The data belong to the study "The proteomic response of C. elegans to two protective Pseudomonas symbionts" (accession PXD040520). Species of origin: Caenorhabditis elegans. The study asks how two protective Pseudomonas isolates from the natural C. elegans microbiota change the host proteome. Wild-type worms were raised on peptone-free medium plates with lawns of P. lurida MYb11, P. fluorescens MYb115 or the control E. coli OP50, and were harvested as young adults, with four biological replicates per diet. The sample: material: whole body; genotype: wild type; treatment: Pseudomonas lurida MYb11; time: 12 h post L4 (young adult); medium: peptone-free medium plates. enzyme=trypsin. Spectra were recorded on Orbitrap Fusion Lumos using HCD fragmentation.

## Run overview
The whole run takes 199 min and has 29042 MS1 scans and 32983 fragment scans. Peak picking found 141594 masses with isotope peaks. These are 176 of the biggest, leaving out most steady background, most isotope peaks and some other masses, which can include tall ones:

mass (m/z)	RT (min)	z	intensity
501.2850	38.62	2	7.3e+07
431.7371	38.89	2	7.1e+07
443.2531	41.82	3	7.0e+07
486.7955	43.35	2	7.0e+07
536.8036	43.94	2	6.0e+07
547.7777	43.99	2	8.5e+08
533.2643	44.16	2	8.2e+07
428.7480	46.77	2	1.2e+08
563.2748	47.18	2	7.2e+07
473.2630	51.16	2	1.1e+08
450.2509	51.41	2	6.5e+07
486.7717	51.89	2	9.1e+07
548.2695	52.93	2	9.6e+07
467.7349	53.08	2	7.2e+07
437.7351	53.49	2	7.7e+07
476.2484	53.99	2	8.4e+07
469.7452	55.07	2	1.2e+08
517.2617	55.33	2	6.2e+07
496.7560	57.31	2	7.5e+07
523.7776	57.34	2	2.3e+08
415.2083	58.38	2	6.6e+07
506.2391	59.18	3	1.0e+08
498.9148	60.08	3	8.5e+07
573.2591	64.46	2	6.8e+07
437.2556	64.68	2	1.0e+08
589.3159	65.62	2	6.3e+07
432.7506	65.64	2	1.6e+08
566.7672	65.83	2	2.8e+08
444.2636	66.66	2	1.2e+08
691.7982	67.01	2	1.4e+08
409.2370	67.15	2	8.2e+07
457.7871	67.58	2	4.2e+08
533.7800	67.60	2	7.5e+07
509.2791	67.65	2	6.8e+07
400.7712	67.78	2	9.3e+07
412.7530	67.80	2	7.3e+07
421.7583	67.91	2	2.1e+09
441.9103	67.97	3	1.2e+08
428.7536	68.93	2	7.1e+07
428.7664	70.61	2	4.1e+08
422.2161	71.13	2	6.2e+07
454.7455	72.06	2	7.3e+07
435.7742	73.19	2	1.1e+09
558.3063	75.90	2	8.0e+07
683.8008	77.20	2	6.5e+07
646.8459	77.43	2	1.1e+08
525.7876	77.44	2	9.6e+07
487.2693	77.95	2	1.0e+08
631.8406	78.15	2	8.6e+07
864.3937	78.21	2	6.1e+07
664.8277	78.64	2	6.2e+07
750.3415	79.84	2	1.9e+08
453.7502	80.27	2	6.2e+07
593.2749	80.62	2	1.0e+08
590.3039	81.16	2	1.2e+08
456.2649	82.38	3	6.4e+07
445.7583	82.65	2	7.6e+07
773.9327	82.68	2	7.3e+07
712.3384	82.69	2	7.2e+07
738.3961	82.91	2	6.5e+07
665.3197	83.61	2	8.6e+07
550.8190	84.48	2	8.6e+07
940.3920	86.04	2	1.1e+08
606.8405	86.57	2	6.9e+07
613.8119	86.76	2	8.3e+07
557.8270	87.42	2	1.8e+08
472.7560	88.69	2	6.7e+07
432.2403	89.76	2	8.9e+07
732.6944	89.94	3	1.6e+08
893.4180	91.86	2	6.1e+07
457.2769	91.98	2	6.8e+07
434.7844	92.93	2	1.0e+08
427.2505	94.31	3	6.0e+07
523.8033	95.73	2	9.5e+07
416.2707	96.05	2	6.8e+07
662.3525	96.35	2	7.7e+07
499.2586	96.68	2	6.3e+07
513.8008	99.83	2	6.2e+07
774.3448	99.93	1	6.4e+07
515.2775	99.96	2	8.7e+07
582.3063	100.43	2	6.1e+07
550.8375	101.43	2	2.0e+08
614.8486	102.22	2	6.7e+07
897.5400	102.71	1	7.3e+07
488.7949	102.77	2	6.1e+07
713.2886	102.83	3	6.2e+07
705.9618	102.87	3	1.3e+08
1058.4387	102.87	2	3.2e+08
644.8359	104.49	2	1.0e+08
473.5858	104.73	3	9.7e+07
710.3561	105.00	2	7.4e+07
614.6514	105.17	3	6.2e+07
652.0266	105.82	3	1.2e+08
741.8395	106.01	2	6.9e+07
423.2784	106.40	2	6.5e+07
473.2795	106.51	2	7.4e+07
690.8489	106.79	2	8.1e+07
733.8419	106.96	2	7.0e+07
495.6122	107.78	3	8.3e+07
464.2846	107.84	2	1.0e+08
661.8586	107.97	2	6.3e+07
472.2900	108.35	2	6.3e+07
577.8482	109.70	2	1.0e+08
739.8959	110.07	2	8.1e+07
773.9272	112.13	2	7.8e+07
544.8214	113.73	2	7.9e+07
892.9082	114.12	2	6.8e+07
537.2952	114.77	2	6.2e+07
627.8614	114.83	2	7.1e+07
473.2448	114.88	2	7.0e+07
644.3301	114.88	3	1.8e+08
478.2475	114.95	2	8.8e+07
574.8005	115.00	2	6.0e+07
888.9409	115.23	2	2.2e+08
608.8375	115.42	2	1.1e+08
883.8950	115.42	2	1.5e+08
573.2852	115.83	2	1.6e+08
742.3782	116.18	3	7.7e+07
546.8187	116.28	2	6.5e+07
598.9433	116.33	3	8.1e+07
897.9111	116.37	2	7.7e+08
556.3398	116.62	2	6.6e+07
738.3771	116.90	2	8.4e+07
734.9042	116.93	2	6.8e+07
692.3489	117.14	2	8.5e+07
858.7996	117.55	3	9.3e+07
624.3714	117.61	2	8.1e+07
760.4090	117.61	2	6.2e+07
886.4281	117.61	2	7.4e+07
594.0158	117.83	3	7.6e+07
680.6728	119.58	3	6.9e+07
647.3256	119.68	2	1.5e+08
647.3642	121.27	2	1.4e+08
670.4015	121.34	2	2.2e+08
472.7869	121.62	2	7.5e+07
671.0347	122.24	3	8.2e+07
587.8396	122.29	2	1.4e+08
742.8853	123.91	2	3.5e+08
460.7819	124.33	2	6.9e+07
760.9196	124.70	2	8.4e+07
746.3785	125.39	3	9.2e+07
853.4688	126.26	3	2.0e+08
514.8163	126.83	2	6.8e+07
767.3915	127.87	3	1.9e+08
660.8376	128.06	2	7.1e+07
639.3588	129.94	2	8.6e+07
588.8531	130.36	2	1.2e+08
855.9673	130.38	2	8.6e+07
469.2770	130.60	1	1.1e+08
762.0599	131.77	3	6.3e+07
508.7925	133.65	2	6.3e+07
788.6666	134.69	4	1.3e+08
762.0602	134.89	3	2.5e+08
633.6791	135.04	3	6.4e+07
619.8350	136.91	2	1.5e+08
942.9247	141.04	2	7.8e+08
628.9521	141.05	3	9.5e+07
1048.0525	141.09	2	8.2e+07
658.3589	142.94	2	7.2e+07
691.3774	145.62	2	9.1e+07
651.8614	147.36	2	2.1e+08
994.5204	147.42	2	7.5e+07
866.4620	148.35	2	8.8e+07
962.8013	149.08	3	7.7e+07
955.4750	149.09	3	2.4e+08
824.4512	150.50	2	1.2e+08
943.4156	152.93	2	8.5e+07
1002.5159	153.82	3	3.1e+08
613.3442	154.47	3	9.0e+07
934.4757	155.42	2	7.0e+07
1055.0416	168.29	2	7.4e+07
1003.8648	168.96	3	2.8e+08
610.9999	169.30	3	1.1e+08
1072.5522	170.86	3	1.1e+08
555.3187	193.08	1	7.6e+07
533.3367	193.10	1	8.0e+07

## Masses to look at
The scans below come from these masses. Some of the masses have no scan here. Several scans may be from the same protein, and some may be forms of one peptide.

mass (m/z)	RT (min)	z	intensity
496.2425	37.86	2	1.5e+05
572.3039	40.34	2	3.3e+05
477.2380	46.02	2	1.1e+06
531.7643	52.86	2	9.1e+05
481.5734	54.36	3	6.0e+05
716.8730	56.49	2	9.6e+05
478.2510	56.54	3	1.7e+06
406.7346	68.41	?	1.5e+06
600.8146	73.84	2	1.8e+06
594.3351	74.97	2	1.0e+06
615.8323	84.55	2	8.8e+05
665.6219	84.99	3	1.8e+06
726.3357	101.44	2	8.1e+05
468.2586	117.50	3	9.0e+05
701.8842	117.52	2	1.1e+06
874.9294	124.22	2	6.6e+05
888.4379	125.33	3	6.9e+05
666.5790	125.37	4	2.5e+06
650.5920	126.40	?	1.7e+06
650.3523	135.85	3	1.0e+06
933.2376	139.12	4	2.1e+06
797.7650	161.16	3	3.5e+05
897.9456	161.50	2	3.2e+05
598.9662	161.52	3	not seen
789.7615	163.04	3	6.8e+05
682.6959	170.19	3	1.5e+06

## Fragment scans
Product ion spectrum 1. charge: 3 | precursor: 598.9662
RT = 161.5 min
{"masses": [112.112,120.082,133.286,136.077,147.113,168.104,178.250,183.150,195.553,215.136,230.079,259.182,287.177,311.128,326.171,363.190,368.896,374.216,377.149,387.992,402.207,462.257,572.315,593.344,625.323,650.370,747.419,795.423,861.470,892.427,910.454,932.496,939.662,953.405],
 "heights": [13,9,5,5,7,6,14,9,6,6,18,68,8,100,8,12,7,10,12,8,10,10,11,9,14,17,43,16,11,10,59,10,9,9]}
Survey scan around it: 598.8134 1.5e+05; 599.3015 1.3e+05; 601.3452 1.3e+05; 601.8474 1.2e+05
ID: DNFLMEIANPGAFVTR [very likely]
What each peak is:
y5: 593.344
y6: 650.370
y7: 747.419
y7++: 374.216
y8: 861.470
y9: 932.496
b2: 230.079
b3: 377.149
immonium F: 120.082

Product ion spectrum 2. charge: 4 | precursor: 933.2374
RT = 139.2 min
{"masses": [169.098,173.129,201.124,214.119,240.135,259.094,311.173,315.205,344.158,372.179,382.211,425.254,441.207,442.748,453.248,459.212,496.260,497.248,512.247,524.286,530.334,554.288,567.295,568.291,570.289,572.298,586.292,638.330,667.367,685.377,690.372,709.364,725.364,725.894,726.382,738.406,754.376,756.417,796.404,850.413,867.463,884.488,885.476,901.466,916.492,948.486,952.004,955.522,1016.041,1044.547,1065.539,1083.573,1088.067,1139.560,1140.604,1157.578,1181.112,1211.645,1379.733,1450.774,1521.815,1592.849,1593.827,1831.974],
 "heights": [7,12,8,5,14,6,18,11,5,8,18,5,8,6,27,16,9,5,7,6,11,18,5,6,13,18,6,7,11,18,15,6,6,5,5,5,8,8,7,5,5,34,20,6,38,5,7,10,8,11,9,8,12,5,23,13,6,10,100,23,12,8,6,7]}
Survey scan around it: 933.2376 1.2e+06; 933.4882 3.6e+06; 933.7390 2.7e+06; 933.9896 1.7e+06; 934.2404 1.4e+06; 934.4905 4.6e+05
ID: no confident match

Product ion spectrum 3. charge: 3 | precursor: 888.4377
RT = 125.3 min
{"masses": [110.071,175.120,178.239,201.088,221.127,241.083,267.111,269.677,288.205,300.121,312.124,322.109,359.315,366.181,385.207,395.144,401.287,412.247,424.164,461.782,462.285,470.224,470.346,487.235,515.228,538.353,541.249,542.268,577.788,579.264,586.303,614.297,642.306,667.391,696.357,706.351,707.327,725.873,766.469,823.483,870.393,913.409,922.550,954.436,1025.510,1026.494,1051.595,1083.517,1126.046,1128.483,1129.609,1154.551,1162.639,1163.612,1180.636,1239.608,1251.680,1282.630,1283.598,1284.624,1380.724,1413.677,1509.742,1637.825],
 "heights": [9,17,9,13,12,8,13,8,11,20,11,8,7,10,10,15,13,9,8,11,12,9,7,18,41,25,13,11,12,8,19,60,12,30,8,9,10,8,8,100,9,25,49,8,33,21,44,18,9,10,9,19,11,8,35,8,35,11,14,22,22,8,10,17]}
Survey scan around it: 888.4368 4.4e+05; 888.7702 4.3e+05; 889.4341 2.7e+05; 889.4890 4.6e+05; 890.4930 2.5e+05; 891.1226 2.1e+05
ID: TFEHVPSDIGAEEAEEVGVEHLLR [near certain]
What each peak is:
y1: 175.120
y2: 288.205
y3: 401.287
y4: 538.353
y4++: 269.677
y5: 667.391
y6: 766.469
y7: 823.483
y7++: 412.247
y8: 922.550
y8++: 461.782
y9: 1051.595
y10: 1180.636
y11: 1251.680
y12: 1380.724
y13: 1509.742
y15: 1637.825
y19++: 1025.510
b4: 515.228
b5: 614.297
b8: 913.409
b9: 1026.494
b10: 1083.517
b10++: 542.268
b11: 1154.551
b11++: 577.788
b12: 1283.598
b12++: 642.306
y10-H2O: 1162.639
y10-NH3: 1163.612
a2: 221.127
a4: 487.235
a5: 586.303
AE internal: 201.088
EH internal: 267.111
PSD internal: 300.121
EHV internal: 366.181
EVGV internal: 385.207
PSDIG internal: 470.224
immonium H: 110.071
y8++ isotope: 462.285

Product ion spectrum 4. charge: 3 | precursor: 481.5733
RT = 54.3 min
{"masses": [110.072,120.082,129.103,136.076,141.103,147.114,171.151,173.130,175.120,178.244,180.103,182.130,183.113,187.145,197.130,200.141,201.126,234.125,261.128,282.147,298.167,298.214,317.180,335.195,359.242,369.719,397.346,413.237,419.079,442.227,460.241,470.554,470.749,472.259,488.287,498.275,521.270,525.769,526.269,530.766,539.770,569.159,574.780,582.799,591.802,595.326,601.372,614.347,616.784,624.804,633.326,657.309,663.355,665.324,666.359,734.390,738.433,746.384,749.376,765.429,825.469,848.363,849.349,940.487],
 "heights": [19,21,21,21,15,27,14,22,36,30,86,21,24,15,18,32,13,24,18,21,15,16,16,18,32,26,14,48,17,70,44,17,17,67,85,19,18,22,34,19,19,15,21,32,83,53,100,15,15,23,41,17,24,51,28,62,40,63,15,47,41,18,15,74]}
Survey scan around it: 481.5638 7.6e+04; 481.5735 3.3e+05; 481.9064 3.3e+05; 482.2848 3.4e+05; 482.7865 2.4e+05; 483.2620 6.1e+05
ID: IM[Oxidation]NQDSHIELAR [near certain]
What each peak is:
y1: 175.120
y3: 359.242
y4: 488.287
y5: 601.372
y6: 738.433
y6++: 369.719
y7: 825.469
y7++: 413.237
y8: 940.487
y8++: 470.749
y10++: 591.802
y11++: 665.324
b2: 261.128
y9-H2O++: 525.769
y9-NH3++: 526.269
y10-H2O++: 582.799
b2-CH4SO: 197.130
parent-CH4SO+++: 460.241
immonium H: 110.072
Further peaks fit a co-eluting peptide: VVVAPPPER (2+), giving b3 298.214, y4 498.275, y5 595.326, y6 666.359, y7 765.429

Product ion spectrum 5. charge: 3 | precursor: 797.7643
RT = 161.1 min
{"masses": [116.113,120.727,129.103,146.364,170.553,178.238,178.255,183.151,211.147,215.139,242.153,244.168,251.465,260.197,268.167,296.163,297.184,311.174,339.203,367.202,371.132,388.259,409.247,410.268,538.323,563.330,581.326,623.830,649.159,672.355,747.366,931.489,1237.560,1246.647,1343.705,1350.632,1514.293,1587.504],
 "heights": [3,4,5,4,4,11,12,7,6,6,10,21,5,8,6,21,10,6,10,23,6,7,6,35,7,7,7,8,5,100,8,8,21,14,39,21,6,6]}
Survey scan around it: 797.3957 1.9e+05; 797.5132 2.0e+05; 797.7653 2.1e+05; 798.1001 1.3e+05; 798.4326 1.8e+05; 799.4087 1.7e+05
ID: [Gln->pyro-Glu]-QLAALTGVTPLPPAFALGYHQSR [very likely]
What each peak is:
y6: 747.366
y8: 931.489
y11: 1246.647
y11++: 623.830
y12: 1343.705
y12++: 672.355
b3: 296.163
b4: 367.202
b6: 581.326
b6-H2O: 563.330
a3: 268.167
PL-CO internal: 183.151
PL internal: 211.147
ALG internal: 242.153
TPLP internal: 409.247

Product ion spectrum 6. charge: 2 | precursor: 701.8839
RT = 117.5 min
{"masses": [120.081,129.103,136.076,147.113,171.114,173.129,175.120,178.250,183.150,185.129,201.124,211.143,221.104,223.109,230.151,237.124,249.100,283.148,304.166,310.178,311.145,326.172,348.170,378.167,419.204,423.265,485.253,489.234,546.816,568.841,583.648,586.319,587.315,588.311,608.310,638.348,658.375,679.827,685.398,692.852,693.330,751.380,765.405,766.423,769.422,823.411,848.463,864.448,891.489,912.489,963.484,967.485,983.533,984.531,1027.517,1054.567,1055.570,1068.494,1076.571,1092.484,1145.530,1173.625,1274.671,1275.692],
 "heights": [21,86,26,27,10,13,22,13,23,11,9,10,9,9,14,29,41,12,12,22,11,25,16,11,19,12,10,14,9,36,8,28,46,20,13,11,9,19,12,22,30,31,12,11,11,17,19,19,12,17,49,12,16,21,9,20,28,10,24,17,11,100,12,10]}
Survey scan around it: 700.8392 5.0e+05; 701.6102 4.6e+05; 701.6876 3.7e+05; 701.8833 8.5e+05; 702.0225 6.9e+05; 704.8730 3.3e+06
ID: KTPLDYVYLYK [near certain]
What each peak is:
y1: 147.113
y2: 310.178
y3: 423.265
y5: 685.398
y6: 848.463
y7: 963.484
y8: 1076.571
y9: 1173.625
y9++: 587.315
y10: 1274.671
b2: 230.151
y1-H2O: 129.103
PLD internal: 326.172
DYV internal: 378.167
PLDY internal: 489.234
immonium Y: 136.076

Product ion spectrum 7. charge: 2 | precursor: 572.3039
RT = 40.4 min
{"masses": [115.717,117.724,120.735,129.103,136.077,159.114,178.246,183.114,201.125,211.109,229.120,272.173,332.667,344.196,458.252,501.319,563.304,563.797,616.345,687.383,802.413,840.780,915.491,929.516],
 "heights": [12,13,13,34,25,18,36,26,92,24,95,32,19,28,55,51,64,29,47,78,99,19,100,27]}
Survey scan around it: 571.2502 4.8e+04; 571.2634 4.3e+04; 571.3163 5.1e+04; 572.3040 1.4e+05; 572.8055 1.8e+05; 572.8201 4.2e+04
ID: EVLDADTKPR [near certain]
What each peak is:
y2: 272.173
y4: 501.319
y5: 616.345
y6: 687.383
y6++: 344.196
y7: 802.413
y8: 915.491
y8++: 458.252
b2: 229.120
b2-H2O: 211.109
a2: 201.125
parent-H2O++: 563.304
parent-NH3++: 563.797

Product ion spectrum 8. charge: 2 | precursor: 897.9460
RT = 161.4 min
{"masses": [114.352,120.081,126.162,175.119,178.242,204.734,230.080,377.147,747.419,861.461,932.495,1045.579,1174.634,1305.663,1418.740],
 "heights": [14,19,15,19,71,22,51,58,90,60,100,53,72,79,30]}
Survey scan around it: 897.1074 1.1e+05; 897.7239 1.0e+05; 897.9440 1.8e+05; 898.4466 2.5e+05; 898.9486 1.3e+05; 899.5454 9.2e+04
The same neutral mass as scan 1, in a different charge state and at about the same time. Recurring here: that scan's b2, b3, y7, y8 and y9.
ID: DNFLMEIANPGAFVTR [near certain]
What each peak is:
y1: 175.119
y7: 747.419
y8: 861.461
y9: 932.495
y10: 1045.579
y11: 1174.634
y12: 1305.663
y13: 1418.740
b2: 230.080
b3: 377.147
immonium F: 120.081

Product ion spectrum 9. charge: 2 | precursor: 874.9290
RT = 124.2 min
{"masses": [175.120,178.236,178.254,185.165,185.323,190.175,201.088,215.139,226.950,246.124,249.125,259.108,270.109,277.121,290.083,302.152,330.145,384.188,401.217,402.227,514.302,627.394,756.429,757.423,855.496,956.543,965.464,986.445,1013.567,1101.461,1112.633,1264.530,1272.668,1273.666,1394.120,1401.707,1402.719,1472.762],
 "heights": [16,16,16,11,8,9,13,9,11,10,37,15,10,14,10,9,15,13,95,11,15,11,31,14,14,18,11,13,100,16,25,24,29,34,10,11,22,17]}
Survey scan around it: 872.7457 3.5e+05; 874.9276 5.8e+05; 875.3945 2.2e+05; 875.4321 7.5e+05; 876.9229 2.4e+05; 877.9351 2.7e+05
ID: EFAEC[Carbamidomethyl]VGTVELIPER [near certain]
What each peak is:
y1: 175.120
y3: 401.217
y4: 514.302
y5: 627.394
y6: 756.429
y7: 855.496
y8: 956.543
y9: 1013.567
y10: 1112.633
y11: 1272.668
y12: 1401.707
y13: 1472.762
b2: 277.121
y3-NH3: 384.188
b2-H2O: 259.108
b3-H2O: 330.145
a2: 249.125
AE internal: 201.088
EC[Carbamidomethyl] internal: 290.083
y11 isotope: 1273.666

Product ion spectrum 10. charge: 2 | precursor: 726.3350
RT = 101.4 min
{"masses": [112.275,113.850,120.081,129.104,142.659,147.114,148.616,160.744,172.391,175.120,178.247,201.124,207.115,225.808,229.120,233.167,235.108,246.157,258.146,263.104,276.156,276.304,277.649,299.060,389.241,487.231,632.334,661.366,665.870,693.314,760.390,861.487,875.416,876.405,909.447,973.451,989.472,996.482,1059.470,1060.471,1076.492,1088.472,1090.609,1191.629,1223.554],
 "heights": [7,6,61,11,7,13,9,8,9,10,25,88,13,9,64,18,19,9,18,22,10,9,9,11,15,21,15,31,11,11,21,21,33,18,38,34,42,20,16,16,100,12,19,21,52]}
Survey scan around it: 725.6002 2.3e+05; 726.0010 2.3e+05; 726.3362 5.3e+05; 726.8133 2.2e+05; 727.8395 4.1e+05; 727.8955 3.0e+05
ID: DLFSNDQNELEK [near certain]
What each peak is:
y1: 147.114
y2: 276.156
y3: 389.241
y5: 632.334
y6: 760.390
y7: 875.416
y8: 989.472
y9: 1076.492
y10: 1223.554
b2: 229.120
y1-H2O: 129.104
y2-H2O: 258.146
y9-NH3: 1059.470
a2: 201.124
FS-CO internal: 207.115
FS internal: 235.108
immonium F: 120.081
y9-NH3 isotope: 1060.471

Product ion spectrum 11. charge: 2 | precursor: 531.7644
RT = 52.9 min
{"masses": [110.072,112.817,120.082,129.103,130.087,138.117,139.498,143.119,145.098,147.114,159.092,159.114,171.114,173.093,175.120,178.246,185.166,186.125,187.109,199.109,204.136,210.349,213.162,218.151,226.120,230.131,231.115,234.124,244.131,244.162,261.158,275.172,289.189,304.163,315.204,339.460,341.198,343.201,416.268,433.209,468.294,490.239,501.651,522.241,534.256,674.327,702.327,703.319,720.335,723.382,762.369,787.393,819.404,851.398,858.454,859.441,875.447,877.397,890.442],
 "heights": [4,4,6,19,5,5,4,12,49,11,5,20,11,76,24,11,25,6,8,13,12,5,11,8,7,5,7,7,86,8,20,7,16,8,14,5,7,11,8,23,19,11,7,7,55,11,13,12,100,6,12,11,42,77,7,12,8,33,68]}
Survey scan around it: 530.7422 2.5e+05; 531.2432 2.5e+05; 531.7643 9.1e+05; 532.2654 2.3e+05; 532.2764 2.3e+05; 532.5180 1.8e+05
ID: TAAVWTGDNK [near certain]
What each peak is:
y1: 147.114
y2: 261.158
y4: 433.209
y5: 534.256
y6: 720.335
y7: 819.404
y8: 890.442
b2: 173.093
b3: 244.131
b4: 343.201
y1-H2O: 129.103
y1-NH3: 130.087
y6-H2O: 702.327
b3-H2O: 226.120
a2: 145.098
a4: 315.204
AV-CO internal: 143.119
AV internal: 171.114
immonium W: 159.092

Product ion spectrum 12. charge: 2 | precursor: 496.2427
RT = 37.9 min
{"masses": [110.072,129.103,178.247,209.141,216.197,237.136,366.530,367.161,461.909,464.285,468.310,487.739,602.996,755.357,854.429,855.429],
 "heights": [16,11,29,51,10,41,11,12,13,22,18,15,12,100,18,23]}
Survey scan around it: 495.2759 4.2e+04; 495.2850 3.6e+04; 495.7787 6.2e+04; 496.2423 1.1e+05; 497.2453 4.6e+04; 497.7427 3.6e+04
ID: HVATFC[Carbamidomethyl]TR [very likely]
What each peak is:
y6: 755.357
y7: 854.429
b2: 237.136
a2: 209.141
parent-NH3++: 487.739
immonium H: 110.072

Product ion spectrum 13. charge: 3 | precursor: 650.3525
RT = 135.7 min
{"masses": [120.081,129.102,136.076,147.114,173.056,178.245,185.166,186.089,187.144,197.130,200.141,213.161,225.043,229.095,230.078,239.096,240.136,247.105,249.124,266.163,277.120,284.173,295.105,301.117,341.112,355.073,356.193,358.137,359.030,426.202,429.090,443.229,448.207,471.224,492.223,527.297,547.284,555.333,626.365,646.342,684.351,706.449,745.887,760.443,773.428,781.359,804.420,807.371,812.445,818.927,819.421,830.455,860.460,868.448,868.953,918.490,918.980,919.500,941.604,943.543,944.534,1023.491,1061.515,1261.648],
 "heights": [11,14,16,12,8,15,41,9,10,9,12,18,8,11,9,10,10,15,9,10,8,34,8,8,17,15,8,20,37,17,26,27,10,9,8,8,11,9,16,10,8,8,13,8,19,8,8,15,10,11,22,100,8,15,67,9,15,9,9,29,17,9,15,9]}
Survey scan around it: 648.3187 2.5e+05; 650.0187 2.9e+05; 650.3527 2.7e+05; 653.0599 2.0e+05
ID: unidentified

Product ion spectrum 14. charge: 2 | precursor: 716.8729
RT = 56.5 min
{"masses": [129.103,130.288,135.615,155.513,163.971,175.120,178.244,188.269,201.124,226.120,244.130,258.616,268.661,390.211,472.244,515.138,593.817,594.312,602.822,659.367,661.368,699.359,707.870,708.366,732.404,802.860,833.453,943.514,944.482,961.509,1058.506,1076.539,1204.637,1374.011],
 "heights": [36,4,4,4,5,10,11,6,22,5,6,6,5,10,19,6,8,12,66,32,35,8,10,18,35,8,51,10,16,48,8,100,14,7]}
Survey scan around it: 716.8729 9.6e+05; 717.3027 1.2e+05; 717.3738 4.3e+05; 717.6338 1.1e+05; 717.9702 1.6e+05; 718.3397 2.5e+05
ID: DIKDQTAGTLSQR [near certain]
What each peak is:
y1: 175.120
y3: 390.211
y6: 661.368
y7: 732.404
y8: 833.453
y9: 961.509
y10: 1076.539
y11: 1204.637
y11++: 602.822
y12++: 659.367
b4: 472.244
y9-NH3: 944.482
y11-H2O++: 593.817
y11-NH3++: 594.312
a2: 201.124
parent-H2O++: 707.870
parent-NH3++: 708.366
KD internal: 244.130

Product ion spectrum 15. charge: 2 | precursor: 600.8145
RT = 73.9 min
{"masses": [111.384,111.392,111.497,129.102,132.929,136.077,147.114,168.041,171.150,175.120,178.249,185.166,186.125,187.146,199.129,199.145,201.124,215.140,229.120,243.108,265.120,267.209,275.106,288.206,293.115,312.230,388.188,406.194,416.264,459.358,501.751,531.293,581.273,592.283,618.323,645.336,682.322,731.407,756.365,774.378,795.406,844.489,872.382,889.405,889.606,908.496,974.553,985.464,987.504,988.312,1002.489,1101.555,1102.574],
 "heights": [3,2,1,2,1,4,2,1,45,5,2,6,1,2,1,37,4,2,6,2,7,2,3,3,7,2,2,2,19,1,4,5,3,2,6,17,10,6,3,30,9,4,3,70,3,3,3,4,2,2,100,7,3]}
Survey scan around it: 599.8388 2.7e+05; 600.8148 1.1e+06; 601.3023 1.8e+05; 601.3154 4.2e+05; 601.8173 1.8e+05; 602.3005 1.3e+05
ID: VVIDENDGALR [near certain]
What each peak is:
y1: 175.120
y2: 288.206
y4: 416.264
y5: 531.293
y6: 645.336
y7: 774.378
y8: 889.405
y9: 1002.489
y9++: 501.751
y10: 1101.555
b2: 199.145
b3: 312.230
y7-H2O: 756.365
y8-NH3: 872.382
y9-NH3: 985.464
a2: 171.150
ID-CO internal: 201.124
ID internal: 229.120

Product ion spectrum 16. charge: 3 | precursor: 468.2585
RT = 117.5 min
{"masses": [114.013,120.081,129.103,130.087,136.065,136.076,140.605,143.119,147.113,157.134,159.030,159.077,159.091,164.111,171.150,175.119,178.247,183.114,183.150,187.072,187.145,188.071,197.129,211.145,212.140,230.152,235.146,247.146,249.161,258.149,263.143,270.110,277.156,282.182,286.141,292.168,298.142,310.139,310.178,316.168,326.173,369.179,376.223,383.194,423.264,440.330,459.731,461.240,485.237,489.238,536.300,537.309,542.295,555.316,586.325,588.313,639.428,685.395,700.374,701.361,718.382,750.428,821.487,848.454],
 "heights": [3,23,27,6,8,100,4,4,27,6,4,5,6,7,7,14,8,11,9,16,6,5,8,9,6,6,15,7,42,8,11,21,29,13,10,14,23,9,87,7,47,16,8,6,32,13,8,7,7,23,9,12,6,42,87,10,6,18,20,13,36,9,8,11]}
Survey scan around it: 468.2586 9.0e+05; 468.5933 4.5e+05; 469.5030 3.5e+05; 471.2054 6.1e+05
The same neutral mass as scan 6, in a different charge state and at about the same time. Recurring here: scan 6's b2, y1, y2, y3, y5 and y6.
ID: KTPLDYVYLYK [near certain]
What each peak is:
y1: 147.113
y2: 310.178
y3: 423.264
y4: 586.325
y5: 685.395
y6: 848.454
b2: 230.152
b5: 555.316
b6: 718.382
y1-H2O: 129.103
y1-NH3: 130.087
y2-H2O: 292.168
b2-H2O: 212.140
b5-H2O: 537.309
b6-H2O: 700.374
b6-NH3: 701.361
PL-CO internal: 183.150
PL internal: 211.145
YL-CO internal: 249.161
YL internal: 277.156
PLD internal: 326.173
VYL internal: 376.223
PLDY internal: 489.238
immonium Y: 136.076

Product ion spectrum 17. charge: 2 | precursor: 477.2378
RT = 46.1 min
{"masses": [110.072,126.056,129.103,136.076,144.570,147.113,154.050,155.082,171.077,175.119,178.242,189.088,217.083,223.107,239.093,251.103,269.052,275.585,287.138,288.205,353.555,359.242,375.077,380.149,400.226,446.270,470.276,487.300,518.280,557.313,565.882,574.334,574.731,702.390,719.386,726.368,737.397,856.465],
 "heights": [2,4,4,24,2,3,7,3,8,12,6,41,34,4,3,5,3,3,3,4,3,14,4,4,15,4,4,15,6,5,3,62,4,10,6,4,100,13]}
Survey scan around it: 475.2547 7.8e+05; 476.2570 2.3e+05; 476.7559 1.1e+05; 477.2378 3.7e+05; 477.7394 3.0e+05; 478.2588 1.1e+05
ID: SEYSQALR [near certain]
What each peak is:
y1: 175.119
y2: 288.205
y3: 359.242
y4: 487.300
y5: 574.334
y6: 737.397
b2: 217.083
b3: 380.149
y4-NH3: 470.276
y5-NH3: 557.313
y6-H2O: 719.386
a2: 189.088
YS-CO internal: 223.107
YS internal: 251.103
SQA internal: 287.138
immonium Y: 136.076

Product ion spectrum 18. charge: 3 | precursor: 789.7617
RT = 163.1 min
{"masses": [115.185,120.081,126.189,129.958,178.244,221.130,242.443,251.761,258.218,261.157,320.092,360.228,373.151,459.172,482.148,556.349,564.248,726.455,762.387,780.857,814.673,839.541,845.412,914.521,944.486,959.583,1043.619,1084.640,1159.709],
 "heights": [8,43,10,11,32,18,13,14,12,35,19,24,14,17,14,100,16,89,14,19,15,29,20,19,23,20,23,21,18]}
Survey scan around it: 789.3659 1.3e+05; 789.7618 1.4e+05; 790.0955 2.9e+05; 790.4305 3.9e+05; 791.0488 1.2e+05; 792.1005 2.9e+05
ID: ASFSGNVVTVFGASGFLGLPVVNK [very likely]
What each peak is:
y2: 261.157
y3: 360.228
y5: 556.349
y7: 726.455
y8: 839.541
y10: 1043.619
b6: 564.248
b8: 762.387
b9-H2O: 845.412
b10-H2O: 944.486
immonium F: 120.081

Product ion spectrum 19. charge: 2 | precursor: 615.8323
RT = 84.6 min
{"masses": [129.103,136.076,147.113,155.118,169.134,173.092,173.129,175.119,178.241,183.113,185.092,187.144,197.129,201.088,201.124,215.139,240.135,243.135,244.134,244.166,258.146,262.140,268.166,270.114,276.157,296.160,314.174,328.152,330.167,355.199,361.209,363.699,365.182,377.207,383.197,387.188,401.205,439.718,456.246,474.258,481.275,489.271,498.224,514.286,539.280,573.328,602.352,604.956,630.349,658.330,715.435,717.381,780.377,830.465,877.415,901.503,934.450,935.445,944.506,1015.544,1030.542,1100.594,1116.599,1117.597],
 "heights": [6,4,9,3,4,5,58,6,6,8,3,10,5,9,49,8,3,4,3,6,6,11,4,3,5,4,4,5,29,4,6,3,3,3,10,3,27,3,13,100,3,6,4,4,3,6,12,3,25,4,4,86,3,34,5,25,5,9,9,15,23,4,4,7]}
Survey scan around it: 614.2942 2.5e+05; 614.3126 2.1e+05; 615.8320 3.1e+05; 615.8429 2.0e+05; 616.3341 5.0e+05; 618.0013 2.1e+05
ID: SLEAISGVPTEK [near certain]
What each peak is:
y1: 147.113
y2: 276.157
y3: 377.207
y4: 474.258
y5: 573.328
y6: 630.349
y7: 717.381
y8: 830.465
y9: 901.503
y10: 1030.542
b2: 201.124
b3: 330.167
b4: 401.205
b5: 514.286
y1-H2O: 129.103
y2-H2O: 258.146
y4-H2O: 456.246
b2-H2O: 183.113
b4-H2O: 383.197
a2: 173.129
VP-CO internal: 169.134
EA-CO internal: 173.092
VP internal: 197.129
EA internal: 201.088
LE-CO internal: 215.139
LE internal: 243.135
LEA-H2O internal: 296.160
LEA internal: 314.174
PTE internal: 328.152
GVPT internal: 355.199

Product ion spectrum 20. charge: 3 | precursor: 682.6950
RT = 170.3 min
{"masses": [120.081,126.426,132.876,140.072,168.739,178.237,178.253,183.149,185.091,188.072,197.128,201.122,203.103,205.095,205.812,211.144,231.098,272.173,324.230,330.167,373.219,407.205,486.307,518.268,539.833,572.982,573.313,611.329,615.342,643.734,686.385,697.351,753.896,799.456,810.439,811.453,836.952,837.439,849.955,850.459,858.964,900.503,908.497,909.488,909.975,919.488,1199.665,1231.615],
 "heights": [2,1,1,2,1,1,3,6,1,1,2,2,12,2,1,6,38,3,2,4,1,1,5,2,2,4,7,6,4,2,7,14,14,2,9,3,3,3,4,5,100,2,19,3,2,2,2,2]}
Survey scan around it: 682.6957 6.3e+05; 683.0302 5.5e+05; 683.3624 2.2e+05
ID: ETVGFKGTVRFAPIAC[Carbamidomethyl]HR [toss-up]
What each peak is:
y15++: 858.964
y16++: 908.497
b2: 231.098
b3: 330.167
b9: 919.488
y15-H2O++: 849.955
a2: 203.103
PI-CO internal: 183.149
TV internal: 201.122
PI internal: 211.144
immonium F: 120.081
y15-H2O++ isotope: 850.459

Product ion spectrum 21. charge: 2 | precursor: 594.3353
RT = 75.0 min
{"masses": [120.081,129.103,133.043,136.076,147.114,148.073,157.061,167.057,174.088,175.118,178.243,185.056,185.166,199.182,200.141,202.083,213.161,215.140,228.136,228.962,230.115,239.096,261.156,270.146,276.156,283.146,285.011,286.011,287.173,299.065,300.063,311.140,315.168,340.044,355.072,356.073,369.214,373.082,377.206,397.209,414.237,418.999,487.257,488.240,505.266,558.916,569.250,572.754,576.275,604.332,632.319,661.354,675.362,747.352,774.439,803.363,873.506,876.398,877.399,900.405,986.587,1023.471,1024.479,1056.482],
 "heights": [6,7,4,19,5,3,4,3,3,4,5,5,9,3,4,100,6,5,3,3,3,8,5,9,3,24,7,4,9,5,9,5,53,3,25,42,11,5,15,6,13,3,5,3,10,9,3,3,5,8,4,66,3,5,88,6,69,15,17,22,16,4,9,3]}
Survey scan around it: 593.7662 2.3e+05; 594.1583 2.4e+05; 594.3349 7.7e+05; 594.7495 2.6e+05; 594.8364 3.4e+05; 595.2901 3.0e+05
ID: SNIVIGVQTEK [near certain]
What each peak is:
y1: 147.114
y2: 276.156
y3: 377.206
y4: 505.266
y5: 604.332
y6: 661.354
y7: 774.439
y8: 873.506
y9: 986.587
b2: 202.083
b3: 315.168
b4: 414.237
y1-H2O: 129.103
y4-H2O: 487.257
y4-NH3: 488.240
b2-NH3: 185.056
b4-NH3: 397.209
a2: 174.088
a3: 287.173
IV-CO internal: 185.166
NI-CO internal: 200.141
IV internal: 213.161
NI internal: 228.136
QT internal: 230.115

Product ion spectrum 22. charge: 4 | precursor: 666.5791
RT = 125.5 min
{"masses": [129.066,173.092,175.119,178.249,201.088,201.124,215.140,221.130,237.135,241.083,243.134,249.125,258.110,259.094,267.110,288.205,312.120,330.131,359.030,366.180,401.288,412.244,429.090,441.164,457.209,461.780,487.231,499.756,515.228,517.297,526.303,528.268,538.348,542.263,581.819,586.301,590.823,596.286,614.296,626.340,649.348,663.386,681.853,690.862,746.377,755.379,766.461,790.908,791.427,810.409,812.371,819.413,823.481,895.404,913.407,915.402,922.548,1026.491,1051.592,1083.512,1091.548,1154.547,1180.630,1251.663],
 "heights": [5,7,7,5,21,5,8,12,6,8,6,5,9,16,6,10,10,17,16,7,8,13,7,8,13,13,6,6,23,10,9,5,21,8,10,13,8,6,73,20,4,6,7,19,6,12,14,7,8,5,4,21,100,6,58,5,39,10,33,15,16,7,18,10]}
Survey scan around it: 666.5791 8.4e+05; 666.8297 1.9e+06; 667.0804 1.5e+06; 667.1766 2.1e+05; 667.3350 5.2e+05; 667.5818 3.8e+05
The same neutral mass as scan 3, at another charge and at about the same time. The peaks in common include that scan's y6, y7, y7++, y8, y8++, y9, y10 and y11.
ID: TFEHVPSDIGAEEAEEVGVEHLLR [near certain]
What each peak is:
y1: 175.119
y2: 288.205
y3: 401.288
y4: 538.348
y6: 766.461
y7: 823.481
y7++: 412.244
y8: 922.548
y8++: 461.780
y9: 1051.592
y9++: 526.303
y10: 1180.630
y10++: 590.823
y11: 1251.663
y11++: 626.340
y12++: 690.862
y13++: 755.379
y14++: 790.908
y15++: 819.413
b2: 249.125
b4: 515.228
b5: 614.296
b8: 913.407
b8++: 457.209
b9: 1026.491
b10: 1083.512
b10++: 542.263
b11: 1154.547
y9-H2O++: 517.297
y10-H2O++: 581.819
y12-H2O++: 681.853
y13-H2O++: 746.377
y15-H2O++: 810.409
b5-H2O: 596.286
b8-H2O: 895.404
a2: 221.130
a4: 487.231
a5: 586.301
GA internal: 129.066
AE-CO internal: 173.092
AE internal: 201.088
HV internal: 237.135
EE-H2O internal: 241.083
GAE internal: 258.110
EE internal: 259.094
EH internal: 267.110
AEE-H2O internal: 312.120
AEE internal: 330.131
EHV internal: 366.180

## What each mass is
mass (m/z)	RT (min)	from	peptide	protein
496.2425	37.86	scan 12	HVATFC[Carbamidomethyl]TR	prmt-5
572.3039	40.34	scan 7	EVLDADTKPR	aagr-4
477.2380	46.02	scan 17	SEYSQALR	prmt-5
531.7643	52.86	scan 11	TAAVWTGDNK	aagr-4
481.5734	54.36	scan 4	IM[Oxidation]NQDSHIELAR	pycr-4
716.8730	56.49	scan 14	DIKDQTAGTLSQR	rpn-8
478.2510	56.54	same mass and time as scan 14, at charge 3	DIKDQTAGTLSQR	rpn-8
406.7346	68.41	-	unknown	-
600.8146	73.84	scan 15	VVIDENDGALR	aagr-4
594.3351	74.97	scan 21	SNIVIGVQTEK	pycr-4
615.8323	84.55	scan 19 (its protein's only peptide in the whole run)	SLEAISGVPTEK	elpc-2 (rests on one peptide)
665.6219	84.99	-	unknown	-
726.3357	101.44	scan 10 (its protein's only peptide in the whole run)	DLFSNDQNELEK	msa-1 (rests on one peptide)
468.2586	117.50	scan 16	KTPLDYVYLYK	nduf-9
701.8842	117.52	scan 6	KTPLDYVYLYK	nduf-9
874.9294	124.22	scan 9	EFAEC[Carbamidomethyl]VGTVELIPER	pycr-4
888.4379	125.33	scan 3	TFEHVPSDIGAEEAEEVGVEHLLR	rpn-8
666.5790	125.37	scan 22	TFEHVPSDIGAEEAEEVGVEHLLR	rpn-8
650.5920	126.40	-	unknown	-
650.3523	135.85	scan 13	unknown	-
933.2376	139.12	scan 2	unknown	-
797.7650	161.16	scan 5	[Gln->pyro-Glu]-QLAALTGVTPLPPAFALGYHQSR	aagr-4
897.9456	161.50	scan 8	DNFLMEIANPGAFVTR	aagr-4
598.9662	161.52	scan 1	DNFLMEIANPGAFVTR	aagr-4
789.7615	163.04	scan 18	ASFSGNVVTVFGASGFLGLPVVNK	nduf-9
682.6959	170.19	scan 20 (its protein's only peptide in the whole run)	ETVGFKGTVRFAPIAC[Carbamidomethyl]HR (uncertain)	C27D8.1, if the peptide is right (rests on one peptide)

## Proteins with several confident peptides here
- Scans 1, 5, 7, 8, 11 and 15: 5 peptides of Glycoside hydrolase family 31 N-terminal domain-containing protein (aagr-4, O17352). These scans cover residues 82-92, 289-298, 330-352, 563-572 and 880-895 of its 903 residues.
- Scans 3, 14 and 22: 2 peptides of 26S proteasome non-ATPase regulatory subunit 7 (rpn-8, O61792). These scans cover residues 187-223 of its 362 residues.
- Scans 4, 9 and 21: 3 peptides of Putative pyrroline-5-carboxylate reductase 4 (pycr-4, Q20848). These scans cover residues 42-52 and 157-183 of its 299 residues.
- Scans 6, 16 and 18: 2 peptides of NADH dehydrogenase [ubiquinone] 1 alpha subcomplex subunit 9, mitochondrial (nduf-9, Q9N3H3). These scans cover residues 55-78 and 236-246 of its 431 residues.
- Scans 12 and 17: 2 peptides of Protein arginine N-methyltransferase 5 (prmt-5, P46580). These scans cover residues 66-73 and 319-326 of its 734 residues.